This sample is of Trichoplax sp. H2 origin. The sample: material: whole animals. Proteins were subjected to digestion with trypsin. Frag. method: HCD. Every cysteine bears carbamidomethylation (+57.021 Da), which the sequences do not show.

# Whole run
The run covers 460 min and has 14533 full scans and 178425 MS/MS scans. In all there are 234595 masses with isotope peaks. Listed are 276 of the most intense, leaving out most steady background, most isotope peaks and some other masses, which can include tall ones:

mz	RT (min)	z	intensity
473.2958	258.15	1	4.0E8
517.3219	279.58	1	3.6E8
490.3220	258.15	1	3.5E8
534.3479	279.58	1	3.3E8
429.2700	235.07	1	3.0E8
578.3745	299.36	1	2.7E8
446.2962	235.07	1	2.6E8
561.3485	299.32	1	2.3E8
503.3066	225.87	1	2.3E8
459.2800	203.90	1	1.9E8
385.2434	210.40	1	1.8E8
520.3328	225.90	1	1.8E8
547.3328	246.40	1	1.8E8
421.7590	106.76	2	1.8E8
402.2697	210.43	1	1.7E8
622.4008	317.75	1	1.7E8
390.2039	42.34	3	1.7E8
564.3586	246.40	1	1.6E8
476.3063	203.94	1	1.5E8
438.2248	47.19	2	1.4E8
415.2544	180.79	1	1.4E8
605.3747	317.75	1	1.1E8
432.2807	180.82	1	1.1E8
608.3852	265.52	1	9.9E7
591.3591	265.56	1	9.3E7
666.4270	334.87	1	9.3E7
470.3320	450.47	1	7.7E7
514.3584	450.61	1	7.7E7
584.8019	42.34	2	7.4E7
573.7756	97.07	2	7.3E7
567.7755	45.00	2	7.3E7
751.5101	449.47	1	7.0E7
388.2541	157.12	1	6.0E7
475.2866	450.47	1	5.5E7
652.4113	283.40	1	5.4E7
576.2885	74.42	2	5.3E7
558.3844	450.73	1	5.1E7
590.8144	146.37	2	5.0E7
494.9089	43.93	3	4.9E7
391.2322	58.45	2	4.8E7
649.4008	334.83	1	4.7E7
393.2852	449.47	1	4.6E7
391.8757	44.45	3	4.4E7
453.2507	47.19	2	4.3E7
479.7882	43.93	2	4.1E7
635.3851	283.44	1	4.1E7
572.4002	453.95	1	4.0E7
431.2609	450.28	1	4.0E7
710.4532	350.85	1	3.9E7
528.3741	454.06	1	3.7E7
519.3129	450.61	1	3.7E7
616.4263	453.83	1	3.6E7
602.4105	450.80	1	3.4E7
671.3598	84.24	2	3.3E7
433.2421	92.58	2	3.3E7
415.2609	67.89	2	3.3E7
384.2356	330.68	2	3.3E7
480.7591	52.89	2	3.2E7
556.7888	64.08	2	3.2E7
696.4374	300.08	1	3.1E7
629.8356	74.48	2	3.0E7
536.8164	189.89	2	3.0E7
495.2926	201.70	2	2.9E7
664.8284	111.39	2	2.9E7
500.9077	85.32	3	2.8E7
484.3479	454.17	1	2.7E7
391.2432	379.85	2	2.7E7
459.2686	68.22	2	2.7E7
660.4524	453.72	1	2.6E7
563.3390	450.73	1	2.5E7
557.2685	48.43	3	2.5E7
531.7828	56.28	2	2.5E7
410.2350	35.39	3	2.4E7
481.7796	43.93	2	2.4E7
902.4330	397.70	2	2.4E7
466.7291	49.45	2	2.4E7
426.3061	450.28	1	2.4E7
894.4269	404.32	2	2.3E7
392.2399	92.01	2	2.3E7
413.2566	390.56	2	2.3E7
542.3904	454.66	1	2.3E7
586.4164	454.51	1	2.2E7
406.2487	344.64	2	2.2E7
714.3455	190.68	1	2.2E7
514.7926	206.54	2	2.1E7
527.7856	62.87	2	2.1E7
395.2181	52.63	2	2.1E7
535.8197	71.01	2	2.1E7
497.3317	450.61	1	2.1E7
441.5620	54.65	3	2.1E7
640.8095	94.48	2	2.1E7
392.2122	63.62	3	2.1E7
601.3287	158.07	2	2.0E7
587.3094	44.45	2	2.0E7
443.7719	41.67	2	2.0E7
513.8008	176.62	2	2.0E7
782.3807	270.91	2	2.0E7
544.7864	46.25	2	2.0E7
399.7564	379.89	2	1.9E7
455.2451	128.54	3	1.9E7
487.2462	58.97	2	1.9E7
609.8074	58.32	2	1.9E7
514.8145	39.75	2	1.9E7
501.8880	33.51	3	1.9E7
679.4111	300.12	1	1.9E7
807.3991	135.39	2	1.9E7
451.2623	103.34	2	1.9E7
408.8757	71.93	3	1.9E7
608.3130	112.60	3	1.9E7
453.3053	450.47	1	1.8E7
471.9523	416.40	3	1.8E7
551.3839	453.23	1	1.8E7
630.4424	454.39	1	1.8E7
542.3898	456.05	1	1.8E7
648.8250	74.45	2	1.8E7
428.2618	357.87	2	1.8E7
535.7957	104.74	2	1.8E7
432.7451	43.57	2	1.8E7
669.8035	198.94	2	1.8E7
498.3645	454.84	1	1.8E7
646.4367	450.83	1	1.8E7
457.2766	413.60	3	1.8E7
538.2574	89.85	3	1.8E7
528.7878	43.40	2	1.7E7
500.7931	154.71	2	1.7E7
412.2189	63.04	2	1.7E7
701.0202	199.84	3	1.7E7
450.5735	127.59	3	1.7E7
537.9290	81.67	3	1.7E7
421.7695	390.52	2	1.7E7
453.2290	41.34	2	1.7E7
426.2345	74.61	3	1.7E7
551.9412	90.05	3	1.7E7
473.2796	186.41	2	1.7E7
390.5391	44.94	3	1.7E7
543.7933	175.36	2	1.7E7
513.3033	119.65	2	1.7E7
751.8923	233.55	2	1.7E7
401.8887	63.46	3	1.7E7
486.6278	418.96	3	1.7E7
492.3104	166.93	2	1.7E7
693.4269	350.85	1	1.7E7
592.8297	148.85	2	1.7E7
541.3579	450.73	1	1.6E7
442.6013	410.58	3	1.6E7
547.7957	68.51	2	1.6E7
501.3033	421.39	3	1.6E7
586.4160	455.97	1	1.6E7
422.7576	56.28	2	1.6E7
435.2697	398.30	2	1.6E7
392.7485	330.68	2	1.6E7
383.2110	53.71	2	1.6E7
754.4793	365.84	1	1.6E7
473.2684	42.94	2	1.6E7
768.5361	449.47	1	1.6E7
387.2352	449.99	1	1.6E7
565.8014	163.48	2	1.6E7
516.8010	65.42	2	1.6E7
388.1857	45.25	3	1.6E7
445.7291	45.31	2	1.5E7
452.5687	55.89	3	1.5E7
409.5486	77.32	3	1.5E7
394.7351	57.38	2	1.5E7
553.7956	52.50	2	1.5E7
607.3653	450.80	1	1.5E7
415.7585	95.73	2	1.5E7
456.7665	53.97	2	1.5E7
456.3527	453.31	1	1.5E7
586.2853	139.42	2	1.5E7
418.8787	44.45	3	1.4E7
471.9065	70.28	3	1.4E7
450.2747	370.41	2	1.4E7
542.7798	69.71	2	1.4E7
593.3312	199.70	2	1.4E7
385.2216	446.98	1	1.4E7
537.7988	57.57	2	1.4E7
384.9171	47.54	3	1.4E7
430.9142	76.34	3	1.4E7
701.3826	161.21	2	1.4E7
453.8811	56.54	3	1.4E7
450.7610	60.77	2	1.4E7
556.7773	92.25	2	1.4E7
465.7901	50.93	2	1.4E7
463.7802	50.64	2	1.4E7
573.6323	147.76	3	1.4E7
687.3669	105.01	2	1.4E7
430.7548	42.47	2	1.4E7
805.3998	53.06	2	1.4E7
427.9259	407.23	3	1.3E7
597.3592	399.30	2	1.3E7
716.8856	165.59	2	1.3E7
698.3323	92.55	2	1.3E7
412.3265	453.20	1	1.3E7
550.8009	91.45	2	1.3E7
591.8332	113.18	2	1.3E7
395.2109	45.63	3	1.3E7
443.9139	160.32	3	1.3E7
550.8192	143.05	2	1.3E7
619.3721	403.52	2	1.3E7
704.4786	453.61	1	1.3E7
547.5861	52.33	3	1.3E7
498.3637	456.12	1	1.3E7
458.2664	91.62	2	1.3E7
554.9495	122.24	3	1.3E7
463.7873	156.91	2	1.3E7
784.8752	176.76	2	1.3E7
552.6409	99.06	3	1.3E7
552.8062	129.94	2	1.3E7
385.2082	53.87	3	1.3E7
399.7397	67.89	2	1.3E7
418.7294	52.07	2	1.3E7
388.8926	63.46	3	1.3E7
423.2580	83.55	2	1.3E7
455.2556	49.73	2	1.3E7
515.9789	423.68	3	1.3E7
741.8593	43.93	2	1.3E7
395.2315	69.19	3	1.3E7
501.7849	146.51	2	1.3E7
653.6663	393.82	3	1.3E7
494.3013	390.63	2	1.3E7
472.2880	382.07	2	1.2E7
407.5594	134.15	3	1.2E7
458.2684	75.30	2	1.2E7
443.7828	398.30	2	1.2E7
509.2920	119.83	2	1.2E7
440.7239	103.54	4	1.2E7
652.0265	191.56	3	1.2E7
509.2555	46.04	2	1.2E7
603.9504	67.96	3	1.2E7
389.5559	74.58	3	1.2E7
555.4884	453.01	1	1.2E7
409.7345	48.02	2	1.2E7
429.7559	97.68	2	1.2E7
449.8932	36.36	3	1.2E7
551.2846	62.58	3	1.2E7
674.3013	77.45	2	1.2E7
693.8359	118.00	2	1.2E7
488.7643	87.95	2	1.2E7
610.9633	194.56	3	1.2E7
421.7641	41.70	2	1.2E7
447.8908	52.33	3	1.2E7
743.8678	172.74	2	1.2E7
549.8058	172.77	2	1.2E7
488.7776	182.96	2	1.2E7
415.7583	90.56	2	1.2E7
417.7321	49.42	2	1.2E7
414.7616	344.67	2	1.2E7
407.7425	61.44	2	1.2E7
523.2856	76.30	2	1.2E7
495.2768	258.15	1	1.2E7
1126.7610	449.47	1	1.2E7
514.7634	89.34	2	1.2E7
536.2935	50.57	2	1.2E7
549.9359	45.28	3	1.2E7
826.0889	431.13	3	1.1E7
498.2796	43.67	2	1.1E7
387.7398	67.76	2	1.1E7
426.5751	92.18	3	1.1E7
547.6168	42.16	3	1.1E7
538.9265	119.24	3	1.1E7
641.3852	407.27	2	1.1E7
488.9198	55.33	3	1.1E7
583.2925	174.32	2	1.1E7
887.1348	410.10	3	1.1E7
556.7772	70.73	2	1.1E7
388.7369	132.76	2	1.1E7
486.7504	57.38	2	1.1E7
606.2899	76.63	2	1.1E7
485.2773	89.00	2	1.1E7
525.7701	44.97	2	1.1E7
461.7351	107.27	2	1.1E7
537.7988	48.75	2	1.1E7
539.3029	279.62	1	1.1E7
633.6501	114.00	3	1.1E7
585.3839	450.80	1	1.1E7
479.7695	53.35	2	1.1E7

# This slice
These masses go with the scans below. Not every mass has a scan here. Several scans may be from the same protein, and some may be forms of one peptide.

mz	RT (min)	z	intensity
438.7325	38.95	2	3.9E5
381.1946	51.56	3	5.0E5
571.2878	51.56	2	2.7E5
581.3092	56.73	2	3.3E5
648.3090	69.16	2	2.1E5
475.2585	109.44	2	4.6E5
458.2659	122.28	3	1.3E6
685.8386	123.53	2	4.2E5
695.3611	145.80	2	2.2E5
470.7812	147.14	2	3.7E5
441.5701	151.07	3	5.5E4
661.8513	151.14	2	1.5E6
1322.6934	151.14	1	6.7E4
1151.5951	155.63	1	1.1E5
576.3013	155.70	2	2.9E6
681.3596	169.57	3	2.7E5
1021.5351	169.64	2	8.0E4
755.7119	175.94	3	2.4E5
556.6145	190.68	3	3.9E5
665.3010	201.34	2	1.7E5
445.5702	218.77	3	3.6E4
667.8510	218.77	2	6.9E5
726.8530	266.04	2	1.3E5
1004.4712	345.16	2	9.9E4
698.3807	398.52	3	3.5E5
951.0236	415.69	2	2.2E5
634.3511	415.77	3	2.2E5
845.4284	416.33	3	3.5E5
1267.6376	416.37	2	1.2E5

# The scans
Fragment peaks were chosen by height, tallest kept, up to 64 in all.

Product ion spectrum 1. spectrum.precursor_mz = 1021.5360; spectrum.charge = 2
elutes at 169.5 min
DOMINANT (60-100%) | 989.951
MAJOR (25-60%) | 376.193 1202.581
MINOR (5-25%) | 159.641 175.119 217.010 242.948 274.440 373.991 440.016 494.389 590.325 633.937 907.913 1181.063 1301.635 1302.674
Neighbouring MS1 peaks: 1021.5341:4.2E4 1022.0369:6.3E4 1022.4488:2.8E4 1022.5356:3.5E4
Top candidate: AINESILVNQQNQTISNR
Probability correct: 0.90
From: ENTH domain-containing protein (TRIADDRAFT_33326, B3SCI8, Trichoplax adhaerens)
Fragment ions: 175.12 = y1 +R, 376.19 = y3 +SN, 590.33 = y5 +TI, 1202.58 = y10

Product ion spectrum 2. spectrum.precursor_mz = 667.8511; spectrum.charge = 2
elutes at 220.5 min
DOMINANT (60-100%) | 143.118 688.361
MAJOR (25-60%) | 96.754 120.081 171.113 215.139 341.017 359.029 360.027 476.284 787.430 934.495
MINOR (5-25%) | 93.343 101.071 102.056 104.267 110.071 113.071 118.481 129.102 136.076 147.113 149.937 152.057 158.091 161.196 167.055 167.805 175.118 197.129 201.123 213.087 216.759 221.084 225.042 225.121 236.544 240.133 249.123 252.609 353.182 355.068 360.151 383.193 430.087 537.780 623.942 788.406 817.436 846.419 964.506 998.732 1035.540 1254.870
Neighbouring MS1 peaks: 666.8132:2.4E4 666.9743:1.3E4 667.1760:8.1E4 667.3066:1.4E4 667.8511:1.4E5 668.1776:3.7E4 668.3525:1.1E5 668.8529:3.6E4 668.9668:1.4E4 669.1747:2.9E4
Top candidate: GIETFVPDTISR
Probability correct: 0.99
From: NADH dehydrogenase [ubiquinone] 1 alpha subcomplex subunit 11 (TRIADDRAFT_58155, B3S111, Trichoplax adhaerens)
Fragment ions: 175.12 = y1 +R, 476.28 = y4 +TIS, 688.36 = y6 +PD, 787.43 = y7 +V, 934.50 = y8 +F, 1035.54 = y9 +T, 171.11 = b2 +GI, 158.09 = y1-17, 383.19 = b4-18, 143.12 = a2, 197.13 = VP internal, 201.12 = IS internal, 213.09 = PD internal, 215.14 = TI internal, 249.12 = TF internal, 102.06 = Imm-E, 120.08 = Imm-F

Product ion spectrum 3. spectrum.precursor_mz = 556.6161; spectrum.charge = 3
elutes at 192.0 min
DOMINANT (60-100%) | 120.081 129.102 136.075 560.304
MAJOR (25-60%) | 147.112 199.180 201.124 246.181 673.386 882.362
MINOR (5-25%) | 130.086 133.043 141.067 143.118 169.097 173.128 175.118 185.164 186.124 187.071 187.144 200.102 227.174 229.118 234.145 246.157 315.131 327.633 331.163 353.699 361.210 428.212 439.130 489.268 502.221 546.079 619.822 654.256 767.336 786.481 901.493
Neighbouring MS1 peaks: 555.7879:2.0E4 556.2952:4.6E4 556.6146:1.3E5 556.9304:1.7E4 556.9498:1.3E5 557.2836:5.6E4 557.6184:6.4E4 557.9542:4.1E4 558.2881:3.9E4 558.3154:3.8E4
Top candidate: SKDYCIDLLAQDVK
Probability correct: 0.99
From: AB hydrolase-1 domain-containing protein (TRIADDRAFT_62743, B3SEQ9, Trichoplax adhaerens)
Fragment ions: 147.11 = y1 +K, 246.18 = y2 +V, 361.21 = y3 +D, 489.27 = y4 +Q, 560.30 = y5 +A, 673.39 = y6 +L, 786.48 = y7 +L, 901.49 = y8 +D, 331.16 = b3 +SKD, 654.26 = b5 +YC, 327.63 = b5^2, 767.34 = b6 +I, 882.36 = b7 +D, 129.10 = y1-18, 130.09 = y1-17, 199.18 = LL-28 internal, 200.10 = AQ internal, 201.12 = ID-28 internal, 227.17 = LL internal, 229.12 = ID internal, 315.13 = AQD internal, 428.21 = LAQD internal, 439.13 = DYC internal, 133.04 = Imm-C(cam), 136.08 = Imm-Y

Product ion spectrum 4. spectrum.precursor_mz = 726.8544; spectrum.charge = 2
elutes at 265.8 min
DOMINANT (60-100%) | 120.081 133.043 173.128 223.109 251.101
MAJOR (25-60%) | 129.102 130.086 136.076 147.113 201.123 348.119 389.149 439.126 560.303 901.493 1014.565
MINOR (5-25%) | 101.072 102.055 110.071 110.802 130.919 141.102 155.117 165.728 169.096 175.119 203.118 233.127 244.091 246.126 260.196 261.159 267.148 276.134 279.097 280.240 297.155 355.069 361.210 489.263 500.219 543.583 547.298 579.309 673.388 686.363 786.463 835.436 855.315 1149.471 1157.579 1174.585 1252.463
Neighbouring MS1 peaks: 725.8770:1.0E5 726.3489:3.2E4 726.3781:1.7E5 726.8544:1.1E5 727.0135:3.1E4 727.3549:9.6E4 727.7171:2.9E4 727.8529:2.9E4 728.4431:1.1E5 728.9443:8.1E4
Relative to scan 3, the neutral mass is about 215.13 Da lighter. Recurring here: that scan's y1, y3, y4, y5, y6, y7 and y8. Moved by the same mass: scan 3's b5 to 439.13 (b3 here).
Top candidate: DYCIDLLAQDVK
Probability correct: 0.99
From: AB hydrolase-1 domain-containing protein (TRIADDRAFT_62743, B3SEQ9, Trichoplax adhaerens)
Fragment ions: 147.11 = y1 +K, 361.21 = y3 +DV, 489.26 = y4 +Q, 560.30 = y5 +A, 673.39 = y6 +L, 786.46 = y7 +L, 901.49 = y8 +D, 1014.57 = y9 +I, 279.10 = b2 +DY, 439.13 = b3 +C, 129.10 = y1-18, 130.09 = y1-17, 1157.58 = y10-17, 251.10 = a2, 389.15 = CID internal, 101.07 = Imm-Q, 133.04 = Imm-C(cam), 136.08 = Imm-Y

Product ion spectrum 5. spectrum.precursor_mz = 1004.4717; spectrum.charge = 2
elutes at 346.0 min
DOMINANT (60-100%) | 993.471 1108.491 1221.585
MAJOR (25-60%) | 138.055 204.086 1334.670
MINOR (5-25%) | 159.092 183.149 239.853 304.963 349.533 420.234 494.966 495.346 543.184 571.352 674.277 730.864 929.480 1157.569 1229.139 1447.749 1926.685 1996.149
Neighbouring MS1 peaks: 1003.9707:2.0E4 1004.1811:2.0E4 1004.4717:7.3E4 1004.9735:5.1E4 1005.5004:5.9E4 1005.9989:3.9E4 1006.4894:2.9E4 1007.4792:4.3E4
Top candidate: unidentified

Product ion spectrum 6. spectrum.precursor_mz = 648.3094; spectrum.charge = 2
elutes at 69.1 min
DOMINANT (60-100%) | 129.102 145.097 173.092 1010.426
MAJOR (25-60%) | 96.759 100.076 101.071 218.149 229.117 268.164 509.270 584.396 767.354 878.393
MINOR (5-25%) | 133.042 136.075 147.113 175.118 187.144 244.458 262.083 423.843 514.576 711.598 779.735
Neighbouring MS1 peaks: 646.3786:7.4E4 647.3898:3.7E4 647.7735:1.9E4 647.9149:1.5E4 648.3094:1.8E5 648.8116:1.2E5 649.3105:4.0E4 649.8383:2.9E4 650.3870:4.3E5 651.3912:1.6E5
Top candidate: ATLDQEEYQAK
Probability correct: 0.99
From: Serine hydroxymethyltransferase (TRIADDRAFT_20682, B3RMG8, Trichoplax adhaerens)
Fragment ions: 147.11 = y1 +K, 218.15 = y2 +A, 509.27 = y4 +YQ, 767.35 = y6 +EE, 173.09 = b2 +AT, 129.10 = y1-18, 878.39 = y7-17, 268.16 = b3-18, 145.10 = a2, 229.12 = LD internal, 101.07 = Imm-Q, 136.08 = Imm-Y

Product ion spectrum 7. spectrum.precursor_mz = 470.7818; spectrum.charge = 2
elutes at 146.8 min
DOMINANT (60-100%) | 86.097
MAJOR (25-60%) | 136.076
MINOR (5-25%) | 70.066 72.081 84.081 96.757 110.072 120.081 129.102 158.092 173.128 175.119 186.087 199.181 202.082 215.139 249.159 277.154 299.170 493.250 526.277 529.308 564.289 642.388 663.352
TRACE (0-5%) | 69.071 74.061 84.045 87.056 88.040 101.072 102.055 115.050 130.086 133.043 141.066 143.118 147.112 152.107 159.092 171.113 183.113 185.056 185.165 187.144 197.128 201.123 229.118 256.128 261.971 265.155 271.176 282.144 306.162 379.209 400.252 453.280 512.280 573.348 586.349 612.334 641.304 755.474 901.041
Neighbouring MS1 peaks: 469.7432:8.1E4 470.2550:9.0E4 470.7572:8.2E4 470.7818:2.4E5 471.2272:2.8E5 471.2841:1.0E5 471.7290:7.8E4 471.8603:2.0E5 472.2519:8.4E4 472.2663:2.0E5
Top candidate: NALIPSGIR
Probability correct: 0.98
From: Serine hydroxymethyltransferase (TRIADDRAFT_20682, B3RMG8, Trichoplax adhaerens)
Fragment ions: 175.12 = y1 +R, 529.31 = y5, 265.16 = y5^2, 642.39 = y6 +I, 755.47 = y7 +L, 186.09 = b2 +NA, 299.17 = b3 +L, 512.28 = y5-17, 282.14 = b3-17, 87.06 = a1, 158.09 = a2, 271.18 = a3, 143.12 = GI-28 internal, 171.11 = GI internal, 70.07 = Imm-P, 86.10 = Imm-L/I

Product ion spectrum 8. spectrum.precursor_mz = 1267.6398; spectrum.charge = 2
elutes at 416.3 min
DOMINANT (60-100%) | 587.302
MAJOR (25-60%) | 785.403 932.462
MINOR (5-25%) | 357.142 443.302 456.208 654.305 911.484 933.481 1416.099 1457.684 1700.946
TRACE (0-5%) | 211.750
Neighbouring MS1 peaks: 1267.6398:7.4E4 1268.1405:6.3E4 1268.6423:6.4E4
Top candidate: IQQLAEEVLEFSSQFPTPGSDVI
Probability correct: 0.60
Not ruled out: none of these - 0.40
From: Serine hydroxymethyltransferase (TRIADDRAFT_20682, B3RMG8, Trichoplax adhaerens), if the peptide is right
Fragment ions: 587.30 = y6, 785.40 = y8 +PT, 932.46 = y9 +F, 911.48 = b8, 357.14 = PGSD internal, 456.21 = PGSDV internal

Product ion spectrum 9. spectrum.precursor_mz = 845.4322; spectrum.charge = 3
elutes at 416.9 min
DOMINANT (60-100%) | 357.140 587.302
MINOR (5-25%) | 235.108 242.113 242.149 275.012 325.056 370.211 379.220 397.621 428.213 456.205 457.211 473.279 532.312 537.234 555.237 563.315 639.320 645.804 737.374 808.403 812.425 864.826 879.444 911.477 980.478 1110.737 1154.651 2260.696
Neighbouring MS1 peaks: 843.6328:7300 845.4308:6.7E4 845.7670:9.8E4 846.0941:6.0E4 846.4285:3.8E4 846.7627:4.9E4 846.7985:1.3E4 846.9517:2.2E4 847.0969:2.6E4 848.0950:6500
Top candidate: IQQLAEEVLEFSSQFPTPGSDVI
Probability correct: 0.60
Not ruled out: none of these - 0.40
From: Serine hydroxymethyltransferase (TRIADDRAFT_20682, B3RMG8, Trichoplax adhaerens), if the peptide is right
Fragment ions: 587.30 = y6, 242.15 = b2 +IQ, 370.21 = b3 +Q, 812.43 = b7, 911.48 = b8 +V, 242.11 = PGS internal, 357.14 = PGSD internal, 456.21 = PGSDV internal, 555.24 = PTPGSD internal

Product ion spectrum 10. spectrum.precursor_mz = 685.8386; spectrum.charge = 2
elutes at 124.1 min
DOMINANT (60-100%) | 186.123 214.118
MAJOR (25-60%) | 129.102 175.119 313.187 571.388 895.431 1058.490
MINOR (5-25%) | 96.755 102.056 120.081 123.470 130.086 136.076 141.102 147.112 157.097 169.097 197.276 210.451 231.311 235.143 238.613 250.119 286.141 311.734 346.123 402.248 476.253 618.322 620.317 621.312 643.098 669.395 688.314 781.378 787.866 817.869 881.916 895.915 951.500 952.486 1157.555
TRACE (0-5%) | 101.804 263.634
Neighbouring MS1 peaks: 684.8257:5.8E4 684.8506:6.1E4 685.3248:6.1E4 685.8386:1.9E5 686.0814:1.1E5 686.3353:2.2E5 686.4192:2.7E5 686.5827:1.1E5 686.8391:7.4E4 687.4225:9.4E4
Top candidate: NVVYNYTDVQR
Probability correct: 0.99
From: ENTH domain-containing protein (TRIADDRAFT_33326, B3SCI8, Trichoplax adhaerens)
Fragment ions: 175.12 = y1 +R, 402.25 = y3 +VQ, 618.32 = y5 +TD, 781.38 = y6 +Y, 895.43 = y7 +N, 1058.49 = y8 +Y, 1157.56 = y9 +V, 214.12 = b2 +NV, 313.19 = b3 +V, 476.25 = b4 +Y, 186.12 = a2, 136.08 = Imm-Y

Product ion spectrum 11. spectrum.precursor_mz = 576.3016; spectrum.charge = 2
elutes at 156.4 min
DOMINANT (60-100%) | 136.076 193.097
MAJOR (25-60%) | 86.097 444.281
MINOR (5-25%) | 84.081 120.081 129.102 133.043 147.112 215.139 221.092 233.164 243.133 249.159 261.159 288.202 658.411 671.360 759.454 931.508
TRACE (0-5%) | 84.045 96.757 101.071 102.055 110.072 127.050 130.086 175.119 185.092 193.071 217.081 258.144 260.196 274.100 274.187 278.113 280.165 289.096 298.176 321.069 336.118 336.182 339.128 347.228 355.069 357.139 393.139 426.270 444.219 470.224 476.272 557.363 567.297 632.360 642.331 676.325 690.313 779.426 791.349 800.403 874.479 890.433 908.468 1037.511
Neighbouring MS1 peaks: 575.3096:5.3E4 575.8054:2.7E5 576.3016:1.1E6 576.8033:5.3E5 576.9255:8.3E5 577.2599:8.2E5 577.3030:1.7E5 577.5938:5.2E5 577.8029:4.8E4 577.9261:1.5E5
Top candidate: GYGDTTIPSLK
Probability correct: 0.99
From: AB hydrolase-1 domain-containing protein (TRIADDRAFT_62743, B3SEQ9, Trichoplax adhaerens)
Fragment ions: 147.11 = y1 +K, 260.20 = y2 +L, 347.23 = y3 +S, 444.28 = y4 +P, 557.36 = y5 +I, 658.41 = y6 +T, 759.45 = y7 +T, 874.48 = y8 +D, 931.51 = y9 +G, 221.09 = b2 +GY, 278.11 = b3 +G, 393.14 = b4 +D, 129.10 = y1-18, 130.09 = y1-17, 426.27 = y4-18, 690.31 = b7-18, 193.10 = a2, 567.30 = precursor-18^2, 185.09 = PS internal, 215.14 = TI internal, 217.08 = DT internal, 274.10 = GDT internal, 280.17 = IPS-18 internal, 298.18 = IPS internal, 336.12 = YGD internal, 84.08 = Imm-K-17, 86.10 = Imm-L/I, 136.08 = Imm-Y
Probably co-isolated: IEEFGVTVEK, 2+, precursor 575.81. Ions: 243.13 = b2, 476.27 = y4, 632.36 = y6, 779.43 = y7, 908.47 = y8, 1037.51 = y9

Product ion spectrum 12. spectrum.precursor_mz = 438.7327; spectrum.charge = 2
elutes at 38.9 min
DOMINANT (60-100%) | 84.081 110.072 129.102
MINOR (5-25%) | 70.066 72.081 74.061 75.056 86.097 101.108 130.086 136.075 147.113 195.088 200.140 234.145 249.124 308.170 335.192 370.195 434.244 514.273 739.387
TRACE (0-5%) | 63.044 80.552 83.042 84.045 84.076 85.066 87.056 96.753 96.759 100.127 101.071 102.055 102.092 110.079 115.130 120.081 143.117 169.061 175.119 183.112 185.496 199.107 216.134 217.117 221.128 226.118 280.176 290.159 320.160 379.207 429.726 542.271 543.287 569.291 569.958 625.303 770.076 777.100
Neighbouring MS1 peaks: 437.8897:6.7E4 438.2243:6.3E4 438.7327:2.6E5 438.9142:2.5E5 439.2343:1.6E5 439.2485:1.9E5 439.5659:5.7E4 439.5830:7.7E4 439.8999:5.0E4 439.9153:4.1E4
Top candidate: HGIAYTSK
Probability correct: 0.99
From: AB hydrolase-1 domain-containing protein (TRIADDRAFT_62743, B3SEQ9, Trichoplax adhaerens)
Fragment ions: 147.11 = y1 +K, 234.15 = y2 +S, 335.19 = y3 +T, 569.29 = y5 +AY, 195.09 = b2 +HG, 308.17 = b3 +I, 379.21 = b4 +A, 542.27 = b5 +Y, 129.10 = y1-18, 130.09 = y1-17, 216.13 = y2-18, 217.12 = y2-17, 290.16 = b3-18, 625.30 = b6-18, 280.18 = a3, 514.27 = a5, 429.73 = precursor-18^2, 74.06 = Imm-T, 84.08 = Imm-K-17, 86.10 = Imm-L/I, 101.11 = Imm-K, 110.07 = Imm-H, 136.08 = Imm-Y

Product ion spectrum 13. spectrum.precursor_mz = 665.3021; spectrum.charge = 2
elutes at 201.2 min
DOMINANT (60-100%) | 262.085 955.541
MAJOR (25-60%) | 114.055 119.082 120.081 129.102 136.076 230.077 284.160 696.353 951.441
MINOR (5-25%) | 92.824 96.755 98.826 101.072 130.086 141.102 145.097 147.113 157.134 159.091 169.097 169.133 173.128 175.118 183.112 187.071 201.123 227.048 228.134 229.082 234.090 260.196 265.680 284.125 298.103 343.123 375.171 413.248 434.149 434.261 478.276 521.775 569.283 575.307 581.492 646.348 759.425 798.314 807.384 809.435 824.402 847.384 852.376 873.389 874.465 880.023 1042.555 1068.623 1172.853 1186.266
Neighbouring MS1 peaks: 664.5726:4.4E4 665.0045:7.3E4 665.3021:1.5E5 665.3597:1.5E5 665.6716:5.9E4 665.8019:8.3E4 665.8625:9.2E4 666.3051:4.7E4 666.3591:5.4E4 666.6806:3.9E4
Top candidate: [+42.0106]-ADNYQFDSSLK
Probability correct: 0.99
From: Serine hydroxymethyltransferase (TRIADDRAFT_20682, B3RMG8, Trichoplax adhaerens)
Fragment ions: 147.11 = y1 +K, 260.20 = y2 +L, 434.26 = y4 +SS, 696.35 = y6 +FD, 114.06 = b1 +[+42.0106]-A, 229.08 = b2 +D, 343.12 = b3 +N, 129.10 = y1-18, 130.09 = y1-17, 807.38 = y7-17, 101.07 = Imm-Q, 120.08 = Imm-F, 136.08 = Imm-Y

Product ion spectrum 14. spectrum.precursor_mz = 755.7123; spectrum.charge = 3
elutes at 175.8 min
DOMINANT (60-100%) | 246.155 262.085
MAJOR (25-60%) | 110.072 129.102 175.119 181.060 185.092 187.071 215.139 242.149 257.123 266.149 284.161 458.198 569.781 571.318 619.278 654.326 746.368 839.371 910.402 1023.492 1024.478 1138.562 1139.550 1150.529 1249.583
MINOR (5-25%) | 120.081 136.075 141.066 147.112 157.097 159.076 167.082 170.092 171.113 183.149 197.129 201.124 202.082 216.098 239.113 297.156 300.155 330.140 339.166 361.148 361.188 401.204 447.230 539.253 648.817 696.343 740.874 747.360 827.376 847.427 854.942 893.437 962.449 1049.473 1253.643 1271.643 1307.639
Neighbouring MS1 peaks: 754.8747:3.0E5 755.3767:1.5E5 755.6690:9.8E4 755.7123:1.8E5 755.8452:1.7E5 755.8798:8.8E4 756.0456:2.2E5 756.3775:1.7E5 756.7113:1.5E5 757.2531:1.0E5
Top candidate: SNQQVIDALGTPITAHGDQSGR
Probability correct: 0.99
From: Mitochondrial import inner membrane translocase subunit Tim21 (TRIADDRAFT_55724, B3RVP3, Trichoplax adhaerens)
Fragment ions: 175.12 = y1 +R, 447.23 = y4 +QSG, 619.28 = y6 +GD, 827.38 = y8 +AH, 1138.56 = y11 +PIT, 569.78 = y11^2, 648.82 = y13^2 +GT, 740.87 = y15^2 +AL, 854.94 = y17^2 +ID, 202.08 = b2 +SN, 330.14 = b3 +Q, 458.20 = b4 +Q, 910.40 = y9-18, 1023.49 = y10-18, 1024.48 = y10-17, 539.25 = b5-18, 242.15 = ALG internal, 300.16 = IDA internal, 110.07 = Imm-H
Probably co-isolated: NM[+15.9949]VTSDFEPLDAR, 2+, precursor 755.85. Ions: 246.16 = y2, 262.09 = b2, 571.32 = y5, 847.43 = y7, 962.45 = y8, 1150.53 = y10

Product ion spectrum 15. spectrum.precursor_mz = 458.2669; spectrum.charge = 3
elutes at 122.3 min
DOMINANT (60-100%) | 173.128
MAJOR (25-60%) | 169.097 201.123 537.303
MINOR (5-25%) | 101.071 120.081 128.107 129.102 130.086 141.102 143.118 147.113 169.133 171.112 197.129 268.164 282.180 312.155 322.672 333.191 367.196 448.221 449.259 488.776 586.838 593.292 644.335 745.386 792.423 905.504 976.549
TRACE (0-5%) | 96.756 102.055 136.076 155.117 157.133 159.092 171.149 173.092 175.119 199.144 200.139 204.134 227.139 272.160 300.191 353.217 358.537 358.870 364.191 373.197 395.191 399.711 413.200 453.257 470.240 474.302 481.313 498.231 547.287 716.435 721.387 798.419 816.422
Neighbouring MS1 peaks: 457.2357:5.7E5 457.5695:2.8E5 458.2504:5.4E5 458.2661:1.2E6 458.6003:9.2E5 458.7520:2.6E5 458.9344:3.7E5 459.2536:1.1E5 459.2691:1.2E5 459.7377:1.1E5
Top candidate: TVVPAIAKPEYGK
Probability correct: 0.99
From: AB hydrolase-1 domain-containing protein (TRIADDRAFT_62743, B3SEQ9, Trichoplax adhaerens)
Fragment ions: 147.11 = y1 +K, 204.13 = y2 +G, 367.20 = y3 +Y, 593.29 = y5 +PE, 721.39 = y6 +K, 792.42 = y7 +A, 905.50 = y8 +I, 453.26 = y8^2, 976.55 = y9 +A, 488.78 = y9^2, 537.30 = y10^2 +P, 358.54 = y10^3, 586.84 = y11^2 +V, 201.12 = b2 +TV, 300.19 = b3 +V, 129.10 = y1-18, 130.09 = y1-17, 282.18 = b3-18, 173.13 = a2, 141.10 = PA-28 internal, 169.10 = PA internal, 169.13 = VP-28 internal, 171.15 = VV-28 internal, 197.13 = VP internal, 199.14 = VV internal, 200.14 = AK internal, 268.16 = VPA internal, 353.22 = PAIA internal, 481.31 = PAIAK internal, 102.06 = Imm-E, 136.08 = Imm-Y, 358.87 = y10^3 13C
Probably co-isolated: VATPVDWK, 2+, precursor 458.25. Ions: 171.11 = b2, 272.16 = b3, 333.19 = y2, 448.22 = y3, 547.29 = y4, 644.34 = y5, 745.39 = y6, 816.42 = y7

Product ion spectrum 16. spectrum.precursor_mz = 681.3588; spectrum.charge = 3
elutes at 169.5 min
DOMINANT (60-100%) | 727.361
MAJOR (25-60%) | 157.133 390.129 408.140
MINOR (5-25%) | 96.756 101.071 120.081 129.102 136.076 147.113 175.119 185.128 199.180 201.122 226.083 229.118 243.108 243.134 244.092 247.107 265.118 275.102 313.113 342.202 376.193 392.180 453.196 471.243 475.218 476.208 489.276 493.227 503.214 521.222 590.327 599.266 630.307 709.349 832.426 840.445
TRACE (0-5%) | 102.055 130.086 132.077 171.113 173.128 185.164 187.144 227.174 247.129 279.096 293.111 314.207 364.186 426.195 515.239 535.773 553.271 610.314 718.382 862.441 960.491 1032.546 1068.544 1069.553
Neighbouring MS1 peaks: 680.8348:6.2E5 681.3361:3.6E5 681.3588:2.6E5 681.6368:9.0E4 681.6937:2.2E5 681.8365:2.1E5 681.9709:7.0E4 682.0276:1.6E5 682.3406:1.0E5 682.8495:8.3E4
The same neutral mass as scan 1, in a different charge state and at about the same time. Shared peaks include scan 1's y1, y3 and y5.
Top candidate: AINESILVNQQNQTISNR
Probability correct: 0.99
From: ENTH domain-containing protein (TRIADDRAFT_33326, B3SCI8, Trichoplax adhaerens)
Fragment ions: 175.12 = y1 +R, 376.19 = y3 +SN, 489.28 = y4 +I, 590.33 = y5 +T, 718.38 = y6 +Q, 832.43 = y7 +N, 960.49 = y8 +Q, 185.13 = b2 +AI, 515.24 = b5 +NES, 535.77 = y9-18^2, 610.31 = b6-18, 157.13 = a2, 101.07 = Imm-Q, 102.06 = Imm-E
Probably co-isolated: EYDLLPPEEQK, 2+, precursor 680.83. Ions: 147.11 = y1, 293.11 = b2, 408.14 = b3, 521.22 = b4, 630.31 = y5, 727.36 = y6, 840.45 = y7

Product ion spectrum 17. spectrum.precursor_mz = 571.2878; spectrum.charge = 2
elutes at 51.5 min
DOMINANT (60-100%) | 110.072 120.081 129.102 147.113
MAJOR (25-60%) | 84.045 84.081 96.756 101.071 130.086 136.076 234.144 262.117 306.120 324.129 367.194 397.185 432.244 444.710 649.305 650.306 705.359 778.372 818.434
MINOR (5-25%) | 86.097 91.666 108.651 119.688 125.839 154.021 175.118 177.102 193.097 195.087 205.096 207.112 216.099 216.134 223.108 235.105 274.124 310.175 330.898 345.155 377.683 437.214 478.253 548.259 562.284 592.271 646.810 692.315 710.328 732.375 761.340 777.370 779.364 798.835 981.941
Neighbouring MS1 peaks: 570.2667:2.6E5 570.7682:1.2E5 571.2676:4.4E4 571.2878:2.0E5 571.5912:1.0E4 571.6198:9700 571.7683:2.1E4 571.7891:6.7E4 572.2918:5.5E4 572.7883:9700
Top candidate: EGHLICPTSK
Probability correct: 0.99
From: Multifunctional methyltransferase subunit TRM112-like protein (TRIADDRAFT_52665, B3RJT0, Trichoplax adhaerens)
Fragment ions: 147.11 = y1 +K, 234.14 = y2 +S, 432.24 = y4 +PT, 592.27 = y5 +C, 705.36 = y6 +I, 818.43 = y7 +L, 478.25 = y8^2 +H, 324.13 = b3 +EGH, 437.21 = b4 +L, 710.33 = b6 +IC, 129.10 = y1-18, 130.09 = y1-17, 216.13 = y2-18, 306.12 = b3-18, 692.32 = b6-18, 562.28 = precursor-18^2, 84.05 = Imm-E-18, 84.08 = Imm-K-17, 86.10 = Imm-L/I, 110.07 = Imm-H

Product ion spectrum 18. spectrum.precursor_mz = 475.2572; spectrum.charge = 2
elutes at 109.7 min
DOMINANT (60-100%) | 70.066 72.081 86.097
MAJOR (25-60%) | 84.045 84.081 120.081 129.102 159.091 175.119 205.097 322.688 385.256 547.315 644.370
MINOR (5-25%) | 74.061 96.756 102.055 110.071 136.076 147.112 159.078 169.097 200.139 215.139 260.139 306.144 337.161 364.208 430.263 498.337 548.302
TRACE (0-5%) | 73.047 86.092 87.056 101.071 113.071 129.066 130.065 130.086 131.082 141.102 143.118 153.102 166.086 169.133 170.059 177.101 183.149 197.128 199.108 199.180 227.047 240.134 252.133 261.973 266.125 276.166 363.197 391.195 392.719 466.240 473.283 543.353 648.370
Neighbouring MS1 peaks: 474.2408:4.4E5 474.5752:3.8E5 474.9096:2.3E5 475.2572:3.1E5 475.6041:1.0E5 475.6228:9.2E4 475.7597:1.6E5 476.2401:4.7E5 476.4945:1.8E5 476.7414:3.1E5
Top candidate: FGTPALTSR
Probability correct: 0.85
Not ruled out: none of these - 0.15
From: Serine hydroxymethyltransferase (TRIADDRAFT_20682, B3RMG8, Trichoplax adhaerens)
Fragment ions: 175.12 = y1 +R, 363.20 = y3 +TS, 547.32 = y5 +AL, 644.37 = y6 +P, 322.69 = y6^2, 205.10 = b2 +FG, 306.14 = b3 +T, 364.21 = y7-18^2, 392.72 = y8-18^2, 177.10 = a2, 131.08 = GT-28 internal, 141.10 = PA-28 internal, 159.08 = GT internal, 169.10 = PA internal, 197.13 = LT-18 internal, 199.11 = TP internal, 215.14 = LT internal, 70.07 = Imm-P, 74.06 = Imm-T, 86.10 = Imm-L/I, 120.08 = Imm-F

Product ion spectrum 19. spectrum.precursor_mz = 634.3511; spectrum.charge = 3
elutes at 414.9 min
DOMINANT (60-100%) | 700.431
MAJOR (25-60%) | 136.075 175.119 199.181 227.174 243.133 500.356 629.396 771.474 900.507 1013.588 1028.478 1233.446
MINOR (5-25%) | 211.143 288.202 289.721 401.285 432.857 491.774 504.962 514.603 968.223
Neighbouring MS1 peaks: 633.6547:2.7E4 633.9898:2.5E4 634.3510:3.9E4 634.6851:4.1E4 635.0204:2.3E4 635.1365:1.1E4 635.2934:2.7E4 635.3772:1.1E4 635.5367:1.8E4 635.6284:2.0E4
Top candidate: GAESGYPLILEAAEVILR
Probability correct: 0.99
From: Multifunctional methyltransferase subunit TRM112-like protein (TRIADDRAFT_52665, B3RJT0, Trichoplax adhaerens)
Fragment ions: 175.12 = y1 +R, 288.20 = y2 +L, 401.29 = y3 +I, 500.36 = y4 +V, 629.40 = y5 +E, 700.43 = y6 +A, 771.47 = y7 +A, 900.51 = y8 +E, 1013.59 = y9 +L, 199.18 = LI-28 internal, 211.14 = PL internal, 227.17 = LI internal, 243.13 = LE internal, 136.08 = Imm-Y

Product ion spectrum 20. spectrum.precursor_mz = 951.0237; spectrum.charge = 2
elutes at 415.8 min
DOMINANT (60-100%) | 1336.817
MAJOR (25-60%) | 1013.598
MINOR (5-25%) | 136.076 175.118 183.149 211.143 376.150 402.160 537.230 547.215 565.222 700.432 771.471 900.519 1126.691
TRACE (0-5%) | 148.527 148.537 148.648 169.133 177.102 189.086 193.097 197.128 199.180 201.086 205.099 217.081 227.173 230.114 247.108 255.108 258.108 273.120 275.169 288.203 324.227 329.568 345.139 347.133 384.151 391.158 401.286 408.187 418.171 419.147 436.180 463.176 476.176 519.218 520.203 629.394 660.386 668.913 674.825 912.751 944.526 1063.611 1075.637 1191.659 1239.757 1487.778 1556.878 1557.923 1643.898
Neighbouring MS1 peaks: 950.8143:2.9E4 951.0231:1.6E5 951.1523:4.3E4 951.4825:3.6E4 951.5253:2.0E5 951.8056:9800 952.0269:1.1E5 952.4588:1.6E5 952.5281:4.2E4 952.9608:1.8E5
Same neutral mass as scan 19, at another charge. The peaks in common include scan 19's y1, y2, y3, y5, y6, y7, y8 and y9.
Top candidate: GAESGYPLILEAAEVILR
Probability correct: 0.99
From: Multifunctional methyltransferase subunit TRM112-like protein (TRIADDRAFT_52665, B3RJT0, Trichoplax adhaerens)
Fragment ions: 175.12 = y1 +R, 288.20 = y2 +L, 401.29 = y3 +I, 629.39 = y5 +EV, 700.43 = y6 +A, 771.47 = y7 +A, 900.52 = y8 +E, 1013.60 = y9 +L, 1126.69 = y10 +I, 1239.76 = y11 +L, 1336.82 = y12 +P, 668.91 = y12^2, 1556.88 = y14 +GY, 258.11 = b3 +GAE, 345.14 = b4 +S, 402.16 = b5 +G, 565.22 = b6 +Y, 384.15 = b5-18, 547.22 = b6-18, 230.11 = a3, 537.23 = a6, 183.15 = PL-28 internal, 189.09 = ES-28 internal, 199.18 = LI-28 internal, 201.09 = AE internal, 211.14 = PL internal, 217.08 = ES internal, 227.17 = LI internal, 324.23 = PLI internal, 136.08 = Imm-Y

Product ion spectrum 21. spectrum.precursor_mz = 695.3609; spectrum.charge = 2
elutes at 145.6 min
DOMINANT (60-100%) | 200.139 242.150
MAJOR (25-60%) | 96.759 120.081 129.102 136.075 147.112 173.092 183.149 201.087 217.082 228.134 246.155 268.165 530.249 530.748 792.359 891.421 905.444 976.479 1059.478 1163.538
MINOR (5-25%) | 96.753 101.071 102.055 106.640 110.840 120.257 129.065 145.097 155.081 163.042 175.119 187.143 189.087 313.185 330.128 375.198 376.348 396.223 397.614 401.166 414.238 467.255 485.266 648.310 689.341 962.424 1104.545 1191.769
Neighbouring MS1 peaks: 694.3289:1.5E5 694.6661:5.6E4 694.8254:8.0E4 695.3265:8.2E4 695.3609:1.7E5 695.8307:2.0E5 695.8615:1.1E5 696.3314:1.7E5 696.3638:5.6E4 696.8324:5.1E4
Top candidate: ATLQALGSCLNNK
Probability correct: 0.99
From: Serine hydroxymethyltransferase (TRIADDRAFT_20682, B3RMG8, Trichoplax adhaerens)
Fragment ions: 147.11 = y1 +K, 375.20 = y3 +NN, 648.31 = y5 +CL, 792.36 = y7 +GS, 905.44 = y8 +L, 976.48 = y9 +A, 1104.55 = y10 +Q, 173.09 = b2 +AT, 414.24 = b4 +LQ, 485.27 = b5 +A, 129.10 = y1-18, 155.08 = b2-18, 268.17 = b3-18, 396.22 = b4-18, 467.26 = b5-18, 145.10 = a2, 242.15 = ALG internal, 313.19 = LQA internal, 101.07 = Imm-Q

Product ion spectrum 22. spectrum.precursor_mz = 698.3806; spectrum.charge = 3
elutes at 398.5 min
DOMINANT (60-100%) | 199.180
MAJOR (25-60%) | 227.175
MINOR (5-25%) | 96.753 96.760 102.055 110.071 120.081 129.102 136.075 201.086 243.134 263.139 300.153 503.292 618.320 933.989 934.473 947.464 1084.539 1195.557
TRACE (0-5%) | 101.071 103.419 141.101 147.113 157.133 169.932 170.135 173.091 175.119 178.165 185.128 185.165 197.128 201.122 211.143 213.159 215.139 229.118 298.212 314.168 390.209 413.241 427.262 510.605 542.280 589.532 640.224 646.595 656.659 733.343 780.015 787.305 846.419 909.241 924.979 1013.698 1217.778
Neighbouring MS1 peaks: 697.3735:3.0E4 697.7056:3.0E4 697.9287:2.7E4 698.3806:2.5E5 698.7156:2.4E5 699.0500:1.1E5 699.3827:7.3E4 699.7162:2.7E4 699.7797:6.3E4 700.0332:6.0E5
Top candidate: LIAEVLELQHTLDDLSQR
Probability correct: 0.99
From: Short coiled-coil protein (TRIADDRAFT_18006, B3S9W7, Trichoplax adhaerens)
Fragment ions: 175.12 = y1 +R, 390.21 = y3 +SQ, 503.29 = y4 +L, 618.32 = y5 +D, 733.34 = y6 +D, 846.42 = y7 +L, 947.46 = y8 +T, 1084.54 = y9 +H, 933.99 = y16^2, 227.18 = b2 +LI, 298.21 = b3 +A, 1195.56 = y10-17, 924.98 = y16-18^2, 199.18 = a2, 157.13 = IA-28 internal, 173.09 = AE-28 internal, 185.13 = IA internal, 185.17 = VL-28 internal, 197.13 = TL-18 internal, 201.09 = AE internal, 201.12 = LS internal, 213.16 = VL internal, 215.14 = TL internal, 229.12 = EV internal, 243.13 = LE internal, 300.15 = AEV internal, 314.17 = IAE internal, 413.24 = IAEV internal, 101.07 = Imm-Q, 102.06 = Imm-E, 110.07 = Imm-H

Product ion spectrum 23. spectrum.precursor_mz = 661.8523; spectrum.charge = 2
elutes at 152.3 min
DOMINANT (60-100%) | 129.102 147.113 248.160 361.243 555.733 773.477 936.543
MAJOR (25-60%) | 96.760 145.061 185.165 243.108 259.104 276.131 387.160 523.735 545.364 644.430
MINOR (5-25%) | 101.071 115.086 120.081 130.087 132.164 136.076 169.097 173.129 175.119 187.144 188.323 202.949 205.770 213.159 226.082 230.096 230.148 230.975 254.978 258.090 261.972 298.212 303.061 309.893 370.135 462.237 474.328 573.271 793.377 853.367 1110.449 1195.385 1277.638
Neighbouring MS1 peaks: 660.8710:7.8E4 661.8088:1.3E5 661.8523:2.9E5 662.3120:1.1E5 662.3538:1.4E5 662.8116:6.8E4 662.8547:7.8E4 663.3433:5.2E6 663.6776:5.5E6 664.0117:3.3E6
Top candidate: SGNQYEVAIITK
Probability correct: 0.99
From: Proteasome subunit beta (TRIADDRAFT_23895, B3RTI1, Trichoplax adhaerens)
Fragment ions: 147.11 = y1 +K, 248.16 = y2 +T, 361.24 = y3 +I, 474.33 = y4 +I, 545.36 = y5 +A, 644.43 = y6 +V, 773.48 = y7 +E, 936.54 = y8 +Y, 145.06 = b2 +SG, 259.10 = b3 +N, 387.16 = b4 +Q, 129.10 = y1-18, 130.09 = y1-17, 230.15 = y2-18, 370.14 = b4-17, 243.11 = NQ internal, 298.21 = AII internal, 101.07 = Imm-Q, 136.08 = Imm-Y

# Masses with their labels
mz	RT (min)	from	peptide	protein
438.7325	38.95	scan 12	HGIAYTSK	AB hydrolase-1 domain-containing protein (B3SEQ9)
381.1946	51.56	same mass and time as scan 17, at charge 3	EGHLICPTSK	Multifunctional methyltransferase subunit TRM112-like protein (B3RJT0)
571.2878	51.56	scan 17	EGHLICPTSK	Multifunctional methyltransferase subunit TRM112-like protein (B3RJT0)
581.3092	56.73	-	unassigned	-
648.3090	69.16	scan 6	ATLDQEEYQAK	Serine hydroxymethyltransferase (B3RMG8)
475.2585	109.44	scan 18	FGTPALTSR	Serine hydroxymethyltransferase (B3RMG8)
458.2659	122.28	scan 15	TVVPAIAKPEYGK	AB hydrolase-1 domain-containing protein (B3SEQ9)
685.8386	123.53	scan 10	NVVYNYTDVQR	ENTH domain-containing protein (B3SCI8)
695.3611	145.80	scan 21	ATLQALGSCLNNK	Serine hydroxymethyltransferase (B3RMG8)
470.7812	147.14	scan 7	NALIPSGIR	Serine hydroxymethyltransferase (B3RMG8)
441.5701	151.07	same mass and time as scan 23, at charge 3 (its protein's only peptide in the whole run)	SGNQYEVAIITK	Proteasome subunit beta (B3RTI1) (rests on one peptide)
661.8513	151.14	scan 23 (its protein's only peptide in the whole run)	SGNQYEVAIITK	Proteasome subunit beta (B3RTI1) (rests on one peptide)
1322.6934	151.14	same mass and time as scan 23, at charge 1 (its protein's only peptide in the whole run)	SGNQYEVAIITK	Proteasome subunit beta (B3RTI1) (rests on one peptide)
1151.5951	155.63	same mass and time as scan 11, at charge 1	GYGDTTIPSLK	AB hydrolase-1 domain-containing protein (B3SEQ9)
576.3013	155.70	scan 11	GYGDTTIPSLK	AB hydrolase-1 domain-containing protein (B3SEQ9)
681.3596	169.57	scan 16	AINESILVNQQNQTISNR	ENTH domain-containing protein (B3SCI8)
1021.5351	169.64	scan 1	AINESILVNQQNQTISNR	ENTH domain-containing protein (B3SCI8)
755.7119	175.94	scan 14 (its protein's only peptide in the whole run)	SNQQVIDALGTPITAHGDQSGR	Mitochondrial import inner membrane translocase subunit Tim21 (B3RVP3) (rests on one peptide)
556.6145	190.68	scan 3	SKDYCIDLLAQDVK	AB hydrolase-1 domain-containing protein (B3SEQ9)
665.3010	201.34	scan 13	[+42.0106]-ADNYQFDSSLK	Serine hydroxymethyltransferase (B3RMG8)
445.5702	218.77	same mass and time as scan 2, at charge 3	GIETFVPDTISR	NADH dehydrogenase [ubiquinone] 1 alpha subcomplex subunit 11 (B3S111)
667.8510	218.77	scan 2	GIETFVPDTISR	NADH dehydrogenase [ubiquinone] 1 alpha subcomplex subunit 11 (B3S111)
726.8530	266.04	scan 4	DYCIDLLAQDVK	AB hydrolase-1 domain-containing protein (B3SEQ9)
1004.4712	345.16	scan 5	unassigned	-
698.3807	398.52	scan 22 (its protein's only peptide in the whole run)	LIAEVLELQHTLDDLSQR	Short coiled-coil protein (B3S9W7) (rests on one peptide)
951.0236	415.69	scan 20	GAESGYPLILEAAEVILR	Multifunctional methyltransferase subunit TRM112-like protein (B3RJT0)
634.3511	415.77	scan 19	GAESGYPLILEAAEVILR	Multifunctional methyltransferase subunit TRM112-like protein (B3RJT0)
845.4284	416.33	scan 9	IQQLAEEVLEFSSQFPTPGSDVI (uncertain)	Serine hydroxymethyltransferase (B3RMG8), if the peptide is right
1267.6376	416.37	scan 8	IQQLAEEVLEFSSQFPTPGSDVI (uncertain)	Serine hydroxymethyltransferase (B3RMG8), if the peptide is right

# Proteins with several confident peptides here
- Scans 1, 10 and 16: 2 peptides of ENTH domain-containing protein (TRIADDRAFT_33326, B3SCI8, Trichoplax adhaerens). These scans cover residues 9-19 and 222-239 of its 476 residues.
- Scans 3, 4, 11, 12 and 15: 5 peptides of AB hydrolase-1 domain-containing protein (TRIADDRAFT_62743, B3SEQ9, Trichoplax adhaerens). These scans cover residues 17-37 and 86-110 of its 112 residues.
- Scans 6, 7, 13, 18 and 21: 5 peptides of Serine hydroxymethyltransferase (TRIADDRAFT_20682, B3RMG8, Trichoplax adhaerens). These scans cover residues 2-12, 49-61, 382-399 and 437-447 of its 470 residues. Scans 8 and 9 may belong here too.
- Scans 17, 19 and 20: 2 peptides of Multifunctional methyltransferase subunit TRM112-like protein (TRIADDRAFT_52665, B3RJT0, Trichoplax adhaerens). These scans cover residues 15-32 and 95-104 of its 124 residues.